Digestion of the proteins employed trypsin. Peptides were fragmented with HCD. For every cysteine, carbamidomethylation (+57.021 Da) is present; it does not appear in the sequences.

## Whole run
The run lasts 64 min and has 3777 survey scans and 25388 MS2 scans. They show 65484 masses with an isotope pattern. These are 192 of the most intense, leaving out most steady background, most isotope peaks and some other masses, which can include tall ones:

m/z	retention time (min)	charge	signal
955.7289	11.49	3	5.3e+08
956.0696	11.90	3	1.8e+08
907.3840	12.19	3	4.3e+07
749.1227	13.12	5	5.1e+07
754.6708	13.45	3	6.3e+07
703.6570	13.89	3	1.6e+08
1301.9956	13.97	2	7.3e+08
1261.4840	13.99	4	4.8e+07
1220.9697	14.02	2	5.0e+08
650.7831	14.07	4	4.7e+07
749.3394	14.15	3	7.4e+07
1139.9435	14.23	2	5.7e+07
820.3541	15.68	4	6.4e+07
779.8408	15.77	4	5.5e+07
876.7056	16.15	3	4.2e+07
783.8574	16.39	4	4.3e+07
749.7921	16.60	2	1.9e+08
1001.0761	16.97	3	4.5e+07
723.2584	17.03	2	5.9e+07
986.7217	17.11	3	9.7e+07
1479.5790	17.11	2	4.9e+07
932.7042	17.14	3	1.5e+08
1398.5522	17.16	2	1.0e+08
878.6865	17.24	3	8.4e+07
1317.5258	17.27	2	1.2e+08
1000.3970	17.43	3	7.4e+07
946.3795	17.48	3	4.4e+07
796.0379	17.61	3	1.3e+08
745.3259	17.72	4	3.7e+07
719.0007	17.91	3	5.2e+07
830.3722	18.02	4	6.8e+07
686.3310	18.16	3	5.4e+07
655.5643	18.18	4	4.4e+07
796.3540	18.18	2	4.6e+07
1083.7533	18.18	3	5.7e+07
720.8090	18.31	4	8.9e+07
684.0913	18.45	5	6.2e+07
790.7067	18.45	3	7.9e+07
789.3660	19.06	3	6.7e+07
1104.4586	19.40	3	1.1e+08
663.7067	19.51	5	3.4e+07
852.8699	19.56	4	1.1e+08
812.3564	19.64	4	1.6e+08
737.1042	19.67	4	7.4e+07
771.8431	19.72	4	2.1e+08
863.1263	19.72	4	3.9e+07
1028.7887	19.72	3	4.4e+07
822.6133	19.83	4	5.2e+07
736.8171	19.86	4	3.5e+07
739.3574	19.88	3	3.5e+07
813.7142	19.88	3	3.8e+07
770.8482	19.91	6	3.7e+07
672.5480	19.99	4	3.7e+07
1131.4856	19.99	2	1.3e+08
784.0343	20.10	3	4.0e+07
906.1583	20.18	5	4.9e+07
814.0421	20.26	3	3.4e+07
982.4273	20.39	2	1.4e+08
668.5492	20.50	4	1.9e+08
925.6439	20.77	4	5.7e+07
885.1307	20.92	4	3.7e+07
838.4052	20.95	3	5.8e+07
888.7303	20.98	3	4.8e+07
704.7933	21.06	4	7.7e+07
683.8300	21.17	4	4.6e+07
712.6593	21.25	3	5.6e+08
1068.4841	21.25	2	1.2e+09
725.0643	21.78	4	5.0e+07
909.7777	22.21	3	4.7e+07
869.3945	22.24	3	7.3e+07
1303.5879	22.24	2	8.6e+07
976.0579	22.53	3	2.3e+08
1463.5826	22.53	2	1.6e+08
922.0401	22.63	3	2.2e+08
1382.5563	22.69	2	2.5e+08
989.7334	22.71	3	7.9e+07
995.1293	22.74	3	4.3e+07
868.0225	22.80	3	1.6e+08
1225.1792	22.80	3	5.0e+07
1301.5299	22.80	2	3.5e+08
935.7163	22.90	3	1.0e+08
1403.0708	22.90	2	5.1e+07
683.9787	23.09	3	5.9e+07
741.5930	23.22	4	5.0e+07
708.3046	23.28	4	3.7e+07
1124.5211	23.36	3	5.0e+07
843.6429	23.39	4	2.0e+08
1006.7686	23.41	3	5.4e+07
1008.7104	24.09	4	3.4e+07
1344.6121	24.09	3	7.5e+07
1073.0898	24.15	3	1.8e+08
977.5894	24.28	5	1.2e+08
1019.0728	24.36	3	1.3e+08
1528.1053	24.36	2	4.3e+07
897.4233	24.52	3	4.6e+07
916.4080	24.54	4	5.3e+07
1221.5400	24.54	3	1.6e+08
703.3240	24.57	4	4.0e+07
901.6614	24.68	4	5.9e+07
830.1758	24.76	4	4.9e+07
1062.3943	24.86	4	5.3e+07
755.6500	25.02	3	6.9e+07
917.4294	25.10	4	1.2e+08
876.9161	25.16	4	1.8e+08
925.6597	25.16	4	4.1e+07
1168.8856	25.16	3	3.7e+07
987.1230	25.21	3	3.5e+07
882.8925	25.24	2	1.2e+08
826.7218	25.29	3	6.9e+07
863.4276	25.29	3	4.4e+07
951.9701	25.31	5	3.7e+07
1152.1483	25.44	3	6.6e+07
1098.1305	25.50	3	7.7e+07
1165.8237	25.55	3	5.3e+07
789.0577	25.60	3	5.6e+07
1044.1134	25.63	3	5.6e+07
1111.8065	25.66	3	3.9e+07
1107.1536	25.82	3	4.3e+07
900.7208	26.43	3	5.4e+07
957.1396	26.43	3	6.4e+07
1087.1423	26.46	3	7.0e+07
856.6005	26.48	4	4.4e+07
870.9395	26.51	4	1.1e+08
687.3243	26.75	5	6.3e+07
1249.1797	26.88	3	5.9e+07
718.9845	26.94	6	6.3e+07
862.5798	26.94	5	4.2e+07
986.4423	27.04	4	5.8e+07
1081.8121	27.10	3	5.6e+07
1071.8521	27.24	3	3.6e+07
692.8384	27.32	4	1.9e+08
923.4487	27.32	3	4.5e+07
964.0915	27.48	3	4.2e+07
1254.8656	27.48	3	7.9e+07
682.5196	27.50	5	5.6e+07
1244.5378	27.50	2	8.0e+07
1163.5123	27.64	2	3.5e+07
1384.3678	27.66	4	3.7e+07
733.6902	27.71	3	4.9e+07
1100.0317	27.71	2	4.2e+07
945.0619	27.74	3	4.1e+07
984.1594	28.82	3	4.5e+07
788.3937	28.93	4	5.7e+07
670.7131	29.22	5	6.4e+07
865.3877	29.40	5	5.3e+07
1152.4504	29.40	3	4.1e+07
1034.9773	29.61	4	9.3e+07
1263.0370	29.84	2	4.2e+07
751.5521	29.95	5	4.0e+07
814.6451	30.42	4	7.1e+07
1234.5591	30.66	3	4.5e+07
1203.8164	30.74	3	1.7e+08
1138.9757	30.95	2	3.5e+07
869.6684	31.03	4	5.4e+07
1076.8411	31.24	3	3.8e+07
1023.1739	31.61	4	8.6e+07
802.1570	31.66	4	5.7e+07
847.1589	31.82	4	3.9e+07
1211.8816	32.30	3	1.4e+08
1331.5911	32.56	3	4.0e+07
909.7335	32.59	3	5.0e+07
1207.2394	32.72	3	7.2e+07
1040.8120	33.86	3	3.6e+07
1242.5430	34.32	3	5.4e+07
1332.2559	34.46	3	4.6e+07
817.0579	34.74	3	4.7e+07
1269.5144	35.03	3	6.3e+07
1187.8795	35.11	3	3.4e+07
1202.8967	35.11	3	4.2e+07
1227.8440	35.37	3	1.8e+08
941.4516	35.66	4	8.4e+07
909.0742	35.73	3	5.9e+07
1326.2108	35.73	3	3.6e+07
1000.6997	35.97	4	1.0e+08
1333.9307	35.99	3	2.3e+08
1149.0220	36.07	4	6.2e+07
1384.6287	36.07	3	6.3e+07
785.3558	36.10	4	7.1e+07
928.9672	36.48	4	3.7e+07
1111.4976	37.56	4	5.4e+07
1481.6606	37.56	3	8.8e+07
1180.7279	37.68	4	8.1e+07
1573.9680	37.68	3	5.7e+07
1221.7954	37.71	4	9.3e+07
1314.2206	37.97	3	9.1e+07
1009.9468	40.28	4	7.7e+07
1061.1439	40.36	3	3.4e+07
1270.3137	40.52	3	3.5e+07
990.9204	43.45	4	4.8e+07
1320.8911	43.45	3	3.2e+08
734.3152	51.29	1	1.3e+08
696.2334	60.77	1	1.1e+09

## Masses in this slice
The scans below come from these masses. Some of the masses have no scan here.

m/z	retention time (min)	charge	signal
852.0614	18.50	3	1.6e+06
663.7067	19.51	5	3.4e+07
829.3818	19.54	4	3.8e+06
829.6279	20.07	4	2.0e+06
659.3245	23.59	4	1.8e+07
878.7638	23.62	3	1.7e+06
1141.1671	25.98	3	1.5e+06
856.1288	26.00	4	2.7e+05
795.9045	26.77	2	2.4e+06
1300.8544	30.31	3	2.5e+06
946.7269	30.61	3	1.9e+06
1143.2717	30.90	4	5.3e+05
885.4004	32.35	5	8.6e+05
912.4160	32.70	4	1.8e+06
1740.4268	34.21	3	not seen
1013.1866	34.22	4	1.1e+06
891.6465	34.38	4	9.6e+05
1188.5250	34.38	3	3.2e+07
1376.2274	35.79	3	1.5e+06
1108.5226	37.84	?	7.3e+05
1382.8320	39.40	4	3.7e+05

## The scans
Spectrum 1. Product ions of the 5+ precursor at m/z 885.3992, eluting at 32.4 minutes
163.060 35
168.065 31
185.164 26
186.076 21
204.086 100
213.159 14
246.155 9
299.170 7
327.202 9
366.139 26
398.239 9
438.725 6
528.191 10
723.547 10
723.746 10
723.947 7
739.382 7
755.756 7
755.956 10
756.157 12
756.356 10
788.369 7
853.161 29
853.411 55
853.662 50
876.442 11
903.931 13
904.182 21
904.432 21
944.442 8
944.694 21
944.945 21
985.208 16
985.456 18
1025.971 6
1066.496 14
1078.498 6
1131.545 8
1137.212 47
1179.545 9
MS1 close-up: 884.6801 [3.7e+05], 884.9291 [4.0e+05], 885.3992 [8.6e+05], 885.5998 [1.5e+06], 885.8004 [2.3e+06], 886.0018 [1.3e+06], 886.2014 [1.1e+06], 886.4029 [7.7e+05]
Peak annotations: 168.07 ox HexNAc-2H2O, 185.16 a2, 186.08 ox HexNAc-H2O, 204.09 ox HexNAc, 213.16 b2, 246.16 y2, 299.17 int(LNA), 327.20 b3, 366.14 ox HexHexNAc, 398.24 b4, 438.73 y8^2+, 528.19 ox Hex2HexNAc, 739.38 y7, 755.76 Y3^5+, 755.96 Y3^5+ 13C, 756.16 Y3^5+ 13C2, 756.36 Y3^5+ 13C3, 853.16 Y1^4+, 853.41 Y1^4+ 13C, 853.66 Y1^4+ 13C2, 876.44 y8, 903.93 Y2^4+, 904.18 Y2^4+ 13C, 904.43 Y2^4+ 13C2, 944.44 Y3^4+, 944.69 Y3^4+ 13C, 944.95 Y3^4+ 13C2, 1078.50 y10, 1137.21 Y1^3+, 1179.55 y11
Match: VLNAIEDNGLKN(HexNAc2Hex5)STFTYFTSDHGGHLEAR
Confidence: probable

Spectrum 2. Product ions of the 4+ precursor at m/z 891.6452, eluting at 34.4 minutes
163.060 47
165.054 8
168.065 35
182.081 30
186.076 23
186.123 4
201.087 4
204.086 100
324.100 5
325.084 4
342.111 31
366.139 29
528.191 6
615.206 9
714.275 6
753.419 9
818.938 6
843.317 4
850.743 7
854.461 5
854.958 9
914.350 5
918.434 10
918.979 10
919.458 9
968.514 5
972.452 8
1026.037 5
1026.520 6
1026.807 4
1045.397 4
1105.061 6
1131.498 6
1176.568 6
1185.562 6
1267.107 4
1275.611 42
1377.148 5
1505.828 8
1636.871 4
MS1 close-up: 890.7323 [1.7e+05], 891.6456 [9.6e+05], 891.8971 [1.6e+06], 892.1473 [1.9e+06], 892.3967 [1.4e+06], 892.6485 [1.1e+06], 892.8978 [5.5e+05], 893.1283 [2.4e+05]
Peak annotations: 168.07 ox HexNAc-2H2O, 182.08 y1, 186.08 ox HexNAc-H2O, 186.12 int(GK), 201.09 int(AE), 204.09 ox HexNAc, 324.10 y2-H2O, 342.11 y2, 366.14 ox HexHexNAc, 528.19 ox Hex2HexNAc, 615.21 y5, 714.28 y6, 843.32 y7, 850.74 Y1^3+, 914.35 y8, 918.43 Y2^3+, 972.45 Y3^3+, 1045.40 y9, 1275.61 Y1^2+, 1377.15 Y2^2+
Match: LAGKPTHVN(HexNAc2Hex5)VSVVMAEVDGTCY
Confidence: probable

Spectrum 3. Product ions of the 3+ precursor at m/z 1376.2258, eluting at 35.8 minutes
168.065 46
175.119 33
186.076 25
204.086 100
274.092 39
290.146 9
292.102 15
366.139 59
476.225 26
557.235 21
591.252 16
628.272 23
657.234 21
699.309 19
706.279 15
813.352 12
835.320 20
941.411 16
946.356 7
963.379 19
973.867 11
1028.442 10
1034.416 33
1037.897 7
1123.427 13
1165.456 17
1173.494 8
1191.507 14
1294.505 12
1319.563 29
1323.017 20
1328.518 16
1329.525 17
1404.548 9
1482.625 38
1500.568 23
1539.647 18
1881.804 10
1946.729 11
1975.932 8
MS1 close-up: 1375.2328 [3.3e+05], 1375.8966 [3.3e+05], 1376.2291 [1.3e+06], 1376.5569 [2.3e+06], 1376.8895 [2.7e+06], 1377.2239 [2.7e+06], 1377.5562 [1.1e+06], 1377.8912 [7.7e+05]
Peak annotations: 175.12 y1, 290.15 y2, 476.23 y3, 557.24 b4, 591.25 y4, 628.27 b5, 699.31 b6, 706.28 y5, 813.35 b7, 835.32 y6, 941.41 b8, 946.36 y7-NH3, 963.38 y7, 973.87 y18^2+, 1028.44 b9, 1034.42 y8, 1037.90 y20^2+, 1123.43 y22^2+, 1165.46 y9, 1173.49 b10-H2O, 1191.51 b10, 1294.51 y26^2+, 1319.56 b11, 1323.02 y27^2+, 1328.52 y10, 1329.53 y10 13C, 1404.55 y28^2+, 1482.63 b12, 1500.57 y12, 1539.65 b13, 1881.80 b17, 1946.73 y18
Match: (ac)-VDYHAANQSYQYGPSSAGNGAGGGGSMGDYMAQEDDWDR
Confidence: confident

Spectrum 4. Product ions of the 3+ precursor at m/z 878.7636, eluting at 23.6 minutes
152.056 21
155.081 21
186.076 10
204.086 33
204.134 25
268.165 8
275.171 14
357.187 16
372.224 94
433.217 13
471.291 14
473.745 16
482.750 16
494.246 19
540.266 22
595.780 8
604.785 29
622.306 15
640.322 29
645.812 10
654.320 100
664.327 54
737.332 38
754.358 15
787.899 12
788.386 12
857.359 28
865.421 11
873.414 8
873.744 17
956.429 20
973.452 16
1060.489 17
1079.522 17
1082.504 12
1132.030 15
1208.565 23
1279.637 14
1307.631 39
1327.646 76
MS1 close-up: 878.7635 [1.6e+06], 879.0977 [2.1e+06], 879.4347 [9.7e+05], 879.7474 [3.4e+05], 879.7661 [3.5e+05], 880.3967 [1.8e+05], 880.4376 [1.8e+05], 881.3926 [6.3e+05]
Peak annotations: 155.08 int(PG), 204.13 y2, 268.17 int(PGL), 275.17 y3, 357.19 b3, 372.22 y4, 433.22 b7^2+, 471.29 y5, 473.75 b8-H2O^2+, 482.75 b8^2+, 494.25 b4, 540.27 b9^2+, 595.78 b10-H2O^2+, 604.79 b10^2+, 622.31 b5, 645.81 b11-NH3^2+, 654.32 b11^2+, 664.33 y14^2+, 737.33 b6, 787.90 b14^2+, 865.42 b7, 956.43 y10-NH3, 973.45 y10, 1060.49 y11, 1079.52 b9, 1082.50 b20^2+, 1132.03 b21^2+, 1208.57 b10, 1279.64 a11, 1307.63 b11, 1327.65 y14
Match: RAEHQDKVDEVPGLSGQSDDVPAGK
Confidence: confident

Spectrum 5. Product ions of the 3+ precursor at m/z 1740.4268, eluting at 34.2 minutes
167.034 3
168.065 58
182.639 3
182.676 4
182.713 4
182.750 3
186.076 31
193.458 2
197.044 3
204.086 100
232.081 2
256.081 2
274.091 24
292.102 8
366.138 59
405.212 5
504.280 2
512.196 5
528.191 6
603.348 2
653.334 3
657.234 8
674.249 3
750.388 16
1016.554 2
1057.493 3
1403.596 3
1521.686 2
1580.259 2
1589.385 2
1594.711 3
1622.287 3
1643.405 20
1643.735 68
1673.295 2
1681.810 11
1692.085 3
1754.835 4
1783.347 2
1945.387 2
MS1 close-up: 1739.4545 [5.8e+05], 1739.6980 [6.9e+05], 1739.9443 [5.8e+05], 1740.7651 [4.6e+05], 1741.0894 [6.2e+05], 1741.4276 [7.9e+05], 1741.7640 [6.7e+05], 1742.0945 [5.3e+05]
Peak annotations: 168.07 ox HexNAc-2H2O, 186.08 ox HexNAc-H2O, 204.09 ox HexNAc, 274.09 ox NeuAc-H2O, 292.10 ox NeuAc, 366.14 ox HexHexNAc, 405.21 b3, 504.28 b4, 512.20 ox HexHexNAcFuc, 528.19 ox Hex2HexNAc, 603.35 b5, 653.33 y6, 657.23 ox HexHexNAcNeuAc, 750.39 y7, 1016.55 b8, 1057.49 y9, 1403.60 y13, 1580.26 Y0^2+, 1681.81 Y1^2+, 1754.84 Y1+Fuc^2+, 1783.35 Y2^2+, 1945.39 Y4^2+
Match: YIQVVYLHNNN(HexNAc4Hex5Fuc1NeuAc1)ISVVGSSDFCPPGHNTK
Confidence: probable

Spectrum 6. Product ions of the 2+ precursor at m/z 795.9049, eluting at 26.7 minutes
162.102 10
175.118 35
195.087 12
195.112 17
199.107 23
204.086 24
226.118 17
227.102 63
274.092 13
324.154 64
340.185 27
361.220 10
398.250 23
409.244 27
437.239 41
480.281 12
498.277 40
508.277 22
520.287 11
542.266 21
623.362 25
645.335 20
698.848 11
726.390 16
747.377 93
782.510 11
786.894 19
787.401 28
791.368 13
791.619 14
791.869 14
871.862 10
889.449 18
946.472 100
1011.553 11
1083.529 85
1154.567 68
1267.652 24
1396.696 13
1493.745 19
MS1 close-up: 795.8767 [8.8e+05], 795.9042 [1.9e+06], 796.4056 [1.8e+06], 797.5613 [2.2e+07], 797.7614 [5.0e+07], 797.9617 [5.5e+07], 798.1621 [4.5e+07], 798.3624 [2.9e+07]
Peak annotations: 175.12 y1, 195.09 int(HG), 195.11 b2, 199.11 int(PE-CO), 227.10 int(PE), 324.15 b3, 340.19 int(PEI), 361.22 y3, 409.24 a4, 437.24 b4, 480.28 a5, 498.28 y4, 508.28 b5, 542.27 y9^2+, 645.34 b6, 698.85 y12^2+, 726.39 y6, 747.38 y13^2+, 786.89 precursor-H2O^2+, 787.40 precursor-H2O^2+ 13C, 889.45 y7, 946.47 y8, 1083.53 y9, 1154.57 y10, 1267.65 y11, 1396.70 y12, 1493.75 y13
Match: PPEIAHGYVEHSVR
Confidence: confident

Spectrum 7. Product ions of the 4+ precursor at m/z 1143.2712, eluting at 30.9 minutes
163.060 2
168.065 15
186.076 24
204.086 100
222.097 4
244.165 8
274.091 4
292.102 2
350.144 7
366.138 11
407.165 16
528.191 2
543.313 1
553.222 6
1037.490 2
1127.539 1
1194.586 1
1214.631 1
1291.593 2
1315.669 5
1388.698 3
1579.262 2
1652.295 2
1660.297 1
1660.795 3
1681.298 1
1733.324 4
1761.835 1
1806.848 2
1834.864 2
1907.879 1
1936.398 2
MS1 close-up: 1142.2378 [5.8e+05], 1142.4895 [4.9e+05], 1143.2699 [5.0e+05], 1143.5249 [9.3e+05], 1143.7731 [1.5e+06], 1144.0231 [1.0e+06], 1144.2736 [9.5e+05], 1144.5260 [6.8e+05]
Peak annotations: nothing assigned
Match: none found

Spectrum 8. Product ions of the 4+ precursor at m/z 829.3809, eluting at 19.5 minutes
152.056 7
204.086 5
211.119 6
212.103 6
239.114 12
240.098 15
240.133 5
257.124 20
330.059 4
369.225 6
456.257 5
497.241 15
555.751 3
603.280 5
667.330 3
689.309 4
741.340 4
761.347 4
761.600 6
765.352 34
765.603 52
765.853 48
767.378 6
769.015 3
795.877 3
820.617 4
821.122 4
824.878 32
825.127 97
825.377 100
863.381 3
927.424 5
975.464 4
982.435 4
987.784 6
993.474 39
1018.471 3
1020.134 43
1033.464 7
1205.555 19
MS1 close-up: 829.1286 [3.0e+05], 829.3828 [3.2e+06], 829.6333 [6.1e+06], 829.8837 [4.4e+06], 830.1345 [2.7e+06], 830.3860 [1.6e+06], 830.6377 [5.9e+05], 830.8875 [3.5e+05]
Peak annotations: 212.10 int(PN), 239.11 b2-H2O, 240.10 b2-NH3, 257.12 b2, 369.23 y3, 456.26 y4, 497.24 y9^2+, 603.28 y11^2+, 667.33 y12^2+, 765.35 y28^4+, 765.60 y28^4+ 13C, 765.85 y28^4+ 13C2, 767.38 y7, 795.88 y15^2+, 824.88 precursor-H2O^4+, 825.13 precursor-NH3^4+, 825.38 precursor-NH3^4+ 13C, 975.46 y9-H2O, 982.44 b18-H2O^2+, 987.78 y27^3+, 993.47 y9, 1018.47 y19^2+, 1020.13 y28^3+, 1205.56 y11
Match: QQPPNSFSQQHSETQGAEKPDPESSHSPPR
Confidence: probable

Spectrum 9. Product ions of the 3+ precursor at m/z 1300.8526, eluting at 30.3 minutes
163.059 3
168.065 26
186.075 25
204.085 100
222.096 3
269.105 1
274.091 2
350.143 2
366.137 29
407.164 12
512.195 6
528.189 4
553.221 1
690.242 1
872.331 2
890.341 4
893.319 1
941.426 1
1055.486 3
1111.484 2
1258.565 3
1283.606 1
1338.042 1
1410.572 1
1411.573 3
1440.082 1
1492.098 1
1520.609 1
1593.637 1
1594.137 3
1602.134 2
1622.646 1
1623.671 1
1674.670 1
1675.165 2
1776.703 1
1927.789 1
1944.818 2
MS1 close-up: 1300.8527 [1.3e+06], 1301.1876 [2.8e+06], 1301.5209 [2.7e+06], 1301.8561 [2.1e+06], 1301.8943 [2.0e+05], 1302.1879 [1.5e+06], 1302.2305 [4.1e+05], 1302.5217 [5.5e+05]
Peak annotations: nothing assigned
Match: not identified

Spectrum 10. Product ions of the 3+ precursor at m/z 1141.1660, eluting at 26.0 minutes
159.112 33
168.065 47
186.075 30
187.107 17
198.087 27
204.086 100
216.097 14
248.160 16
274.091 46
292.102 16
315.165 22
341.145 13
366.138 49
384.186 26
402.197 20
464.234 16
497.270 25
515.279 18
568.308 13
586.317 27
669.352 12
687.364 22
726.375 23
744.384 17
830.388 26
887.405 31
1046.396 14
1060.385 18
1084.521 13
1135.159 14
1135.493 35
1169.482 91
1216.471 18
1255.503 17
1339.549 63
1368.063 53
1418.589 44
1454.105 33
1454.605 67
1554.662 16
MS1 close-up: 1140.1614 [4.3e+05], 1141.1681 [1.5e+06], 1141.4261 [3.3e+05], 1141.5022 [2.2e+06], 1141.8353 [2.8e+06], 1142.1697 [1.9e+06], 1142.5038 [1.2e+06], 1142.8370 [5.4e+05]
Peak annotations: 159.11 a2, 187.11 b2, 198.09 int(QS-H2O), 216.10 int(QS), 248.16 y2, 315.17 b3, 341.15 int(PAGD), 384.19 b4-H2O, 402.20 b4, 464.23 y4, 497.27 b5-H2O, 515.28 b5, 568.31 b6-H2O, 586.32 b6, 669.35 b7-H2O, 687.36 b7, 726.38 b8-H2O, 744.38 b8, 830.39 y8, 887.41 y9, 1084.52 b12, 1135.16 precursor-H2O^3+, 1135.49 precursor-NH3^3+, 1169.48 y23^2+, 1255.50 y25^2+, 1339.55 y27^2+, 1368.06 y28^2+, 1418.59 y29^2+, 1454.11 y30^2+, 1454.61 y30^2+ 13C
Match: SVQSLATGPAGDPGCQTCAACGPGPHGPPGDTDTK
Confidence: probable

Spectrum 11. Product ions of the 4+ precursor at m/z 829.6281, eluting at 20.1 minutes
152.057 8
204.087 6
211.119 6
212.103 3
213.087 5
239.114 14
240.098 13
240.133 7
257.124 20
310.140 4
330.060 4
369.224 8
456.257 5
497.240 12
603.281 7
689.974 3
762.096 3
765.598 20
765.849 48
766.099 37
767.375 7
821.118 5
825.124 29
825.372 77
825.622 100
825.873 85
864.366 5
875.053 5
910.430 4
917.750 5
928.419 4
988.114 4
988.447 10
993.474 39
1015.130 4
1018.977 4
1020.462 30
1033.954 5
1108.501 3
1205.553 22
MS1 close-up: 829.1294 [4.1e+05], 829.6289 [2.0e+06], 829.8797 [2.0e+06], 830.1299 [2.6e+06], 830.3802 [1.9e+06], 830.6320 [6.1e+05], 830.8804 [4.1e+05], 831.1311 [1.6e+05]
Against scan 8, the neutral mass is about 0.99 Da heavier. Recurring here: that scan's b2, y3, y4, y7, y9, y9^2+, y11 and y11^2+. Moved by the same mass, divided by the ion's charge: that scan's y27^3+ to 988.11, y28^3+ to 1020.46, y28^4+ to 765.60.
Peak annotations: 213.09 int(PN(deam)), 239.11 b2-H2O, 240.10 b2-NH3, 257.12 b2, 310.14 int(PPN(deam)), 369.22 y3, 456.26 y4, 497.24 y9^2+, 603.28 y11^2+, 765.60 y28^4+, 765.85 y28^4+ 13C, 766.10 y28^4+ 13C2, 767.38 y7, 825.12 precursor-H2O^4+, 825.37 precursor-NH3^4+, 825.62 precursor-NH3^4+ 13C, 825.87 precursor-NH3^4+ 13C2, 910.43 y17^2+, 988.11 y27^3+, 988.45 y27^3+ 13C, 993.47 y9, 1020.46 y28^3+, 1108.50 y10, 1205.55 y11
Match: QQPPN(deam)SFSQQHSETQGAEKPDPESSHSPPR
Confidence: possible
Also possible: QQPPNSFSQQ(deam)HSETQGAEKPDPESSHSPPR (unlikely); QQPPNSFSQ(deam)QHSETQGAEKPDPESSHSPPR (unlikely)
The fragments leave the site open.

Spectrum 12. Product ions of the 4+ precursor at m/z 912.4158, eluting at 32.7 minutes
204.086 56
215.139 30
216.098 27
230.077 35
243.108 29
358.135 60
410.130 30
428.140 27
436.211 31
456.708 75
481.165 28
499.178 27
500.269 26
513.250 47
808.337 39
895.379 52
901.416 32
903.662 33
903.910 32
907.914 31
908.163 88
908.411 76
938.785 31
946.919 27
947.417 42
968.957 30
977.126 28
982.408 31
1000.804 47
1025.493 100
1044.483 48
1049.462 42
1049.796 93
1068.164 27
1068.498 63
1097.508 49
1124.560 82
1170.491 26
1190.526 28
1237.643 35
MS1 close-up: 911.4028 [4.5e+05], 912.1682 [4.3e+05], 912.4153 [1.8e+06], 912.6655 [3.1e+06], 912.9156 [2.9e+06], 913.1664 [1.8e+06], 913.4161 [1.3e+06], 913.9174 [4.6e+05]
Peak annotations: 216.10 int(SQ), 230.08 int(ND), 243.11 b3, 358.14 b4, 428.14 b5-NH3, 456.71 y7^2+, 499.18 b6-NH3, 513.25 y8^2+, 895.38 y7-NH3, 907.91 precursor-H2O^4+, 908.16 precursor-NH3^4+, 908.41 precursor-NH3^4+ 13C, 938.79 y24^3+, 977.13 y25^3+, 1000.80 y26^3+, 1025.49 y8, 1044.48 y27^3+, 1068.16 y28^3+, 1068.50 y28^3+ 13C, 1124.56 y9, 1237.64 y10
Match: AGNDSAMADGEGYRNPTEVQMSQLVLPCHTNQR
Confidence: probable

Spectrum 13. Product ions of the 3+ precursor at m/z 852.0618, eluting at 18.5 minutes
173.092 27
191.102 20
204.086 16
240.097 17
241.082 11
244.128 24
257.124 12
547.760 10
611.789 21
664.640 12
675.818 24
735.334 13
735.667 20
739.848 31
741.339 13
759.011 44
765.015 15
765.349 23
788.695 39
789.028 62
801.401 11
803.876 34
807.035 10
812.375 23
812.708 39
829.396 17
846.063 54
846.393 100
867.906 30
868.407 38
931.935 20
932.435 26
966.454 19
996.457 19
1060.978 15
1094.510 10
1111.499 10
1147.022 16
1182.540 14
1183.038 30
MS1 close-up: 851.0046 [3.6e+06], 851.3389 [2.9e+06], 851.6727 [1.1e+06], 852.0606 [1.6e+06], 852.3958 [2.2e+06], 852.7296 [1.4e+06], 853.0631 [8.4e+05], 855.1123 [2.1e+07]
Peak annotations: 173.09 y2-H2O, 191.10 y2, 244.13 y3-H2O, 257.12 int(QQ), 547.76 b9^2+, 611.79 b10^2+, 675.82 b11^2+, 739.85 b12^2+, 801.40 a7, 803.88 b13^2+, 812.38 b7-NH3, 829.40 b7, 846.06 precursor-H2O^3+, 846.39 precursor-H2O^3+ 13C, 867.91 b14^2+, 868.41 b14^2+ 13C, 931.94 b15^2+, 932.44 b15^2+ 13C, 966.45 b8, 996.46 b16^2+, 1060.98 b17^2+, 1094.51 b9, 1111.50 b18^2+, 1147.02 b19^2+, 1182.54 b20^2+, 1183.04 b20^2+ 13C
Match: RAACEQLHQQQQQQQEETAAAT
Confidence: confident

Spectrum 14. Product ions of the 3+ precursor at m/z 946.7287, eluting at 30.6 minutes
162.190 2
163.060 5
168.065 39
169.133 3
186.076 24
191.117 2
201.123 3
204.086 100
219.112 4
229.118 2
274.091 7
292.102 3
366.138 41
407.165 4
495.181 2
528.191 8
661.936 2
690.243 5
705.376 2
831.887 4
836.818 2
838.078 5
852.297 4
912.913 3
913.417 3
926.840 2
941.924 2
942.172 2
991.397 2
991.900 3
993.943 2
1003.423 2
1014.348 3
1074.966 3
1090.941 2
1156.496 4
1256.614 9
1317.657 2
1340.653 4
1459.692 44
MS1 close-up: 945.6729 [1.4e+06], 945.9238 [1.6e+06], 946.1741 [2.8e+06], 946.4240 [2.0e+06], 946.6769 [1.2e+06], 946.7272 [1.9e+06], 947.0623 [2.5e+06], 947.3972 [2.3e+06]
Peak annotations: nothing assigned
Match: no peptide assigned

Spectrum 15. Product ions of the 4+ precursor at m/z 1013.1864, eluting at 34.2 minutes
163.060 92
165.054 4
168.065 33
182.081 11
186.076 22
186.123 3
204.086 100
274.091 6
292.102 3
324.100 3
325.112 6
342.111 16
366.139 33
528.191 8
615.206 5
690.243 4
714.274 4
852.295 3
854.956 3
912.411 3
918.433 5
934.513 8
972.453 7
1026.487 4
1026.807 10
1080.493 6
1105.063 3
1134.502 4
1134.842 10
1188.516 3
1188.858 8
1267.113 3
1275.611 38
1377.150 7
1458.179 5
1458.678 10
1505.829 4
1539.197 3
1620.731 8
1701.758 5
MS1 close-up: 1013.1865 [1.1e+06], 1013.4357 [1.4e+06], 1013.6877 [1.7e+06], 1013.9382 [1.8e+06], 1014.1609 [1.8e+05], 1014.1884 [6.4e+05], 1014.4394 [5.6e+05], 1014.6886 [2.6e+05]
Peak annotations: nothing assigned
Match: no peptide assigned

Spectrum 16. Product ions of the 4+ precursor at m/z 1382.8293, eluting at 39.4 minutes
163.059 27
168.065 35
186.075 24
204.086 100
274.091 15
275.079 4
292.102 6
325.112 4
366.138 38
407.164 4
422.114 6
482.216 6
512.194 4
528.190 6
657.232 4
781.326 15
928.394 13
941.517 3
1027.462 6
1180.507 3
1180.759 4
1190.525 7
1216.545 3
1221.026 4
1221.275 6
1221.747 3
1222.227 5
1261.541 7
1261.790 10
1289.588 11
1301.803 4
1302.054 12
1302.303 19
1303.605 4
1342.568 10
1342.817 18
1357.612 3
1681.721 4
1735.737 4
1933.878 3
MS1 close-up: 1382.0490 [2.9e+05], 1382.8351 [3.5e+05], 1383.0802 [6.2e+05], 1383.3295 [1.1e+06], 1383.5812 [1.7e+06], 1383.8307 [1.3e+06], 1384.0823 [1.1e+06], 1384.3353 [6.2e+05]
Peak annotations: nothing assigned
Match: no confident match

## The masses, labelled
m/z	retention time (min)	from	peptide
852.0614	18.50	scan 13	RAACEQLHQQQQQQQEETAAAT
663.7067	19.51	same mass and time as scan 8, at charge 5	QQPPNSFSQQHSETQGAEKPDPESSHSPPR
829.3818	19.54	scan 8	QQPPNSFSQQHSETQGAEKPDPESSHSPPR
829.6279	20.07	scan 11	QQPPN(deam)SFSQQHSETQGAEKPDPESSHSPPR (uncertain)
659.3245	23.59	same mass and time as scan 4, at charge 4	RAEHQDKVDEVPGLSGQSDDVPAGK
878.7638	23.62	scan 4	RAEHQDKVDEVPGLSGQSDDVPAGK
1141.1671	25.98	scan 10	SVQSLATGPAGDPGCQTCAACGPGPHGPPGDTDTK
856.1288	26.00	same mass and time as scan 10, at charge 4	SVQSLATGPAGDPGCQTCAACGPGPHGPPGDTDTK
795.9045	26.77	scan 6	PPEIAHGYVEHSVR
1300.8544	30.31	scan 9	unknown
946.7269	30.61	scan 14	unknown
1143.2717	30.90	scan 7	unknown
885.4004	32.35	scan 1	VLNAIEDNGLKN(HexNAc2Hex5)STFTYFTSDHGGHLEAR
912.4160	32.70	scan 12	AGNDSAMADGEGYRNPTEVQMSQLVLPCHTNQR
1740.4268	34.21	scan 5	YIQVVYLHNNN(HexNAc4Hex5Fuc1NeuAc1)ISVVGSSDFCPPGHNTK
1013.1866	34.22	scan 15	unknown
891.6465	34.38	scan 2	LAGKPTHVN(HexNAc2Hex5)VSVVMAEVDGTCY
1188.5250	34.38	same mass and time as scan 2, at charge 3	LAGKPTHVN(HexNAc2Hex5)VSVVMAEVDGTCY
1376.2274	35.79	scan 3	(ac)-VDYHAANQSYQYGPSSAGNGAGGGGSMGDYMAQEDDWDR
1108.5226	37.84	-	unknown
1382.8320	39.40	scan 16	unknown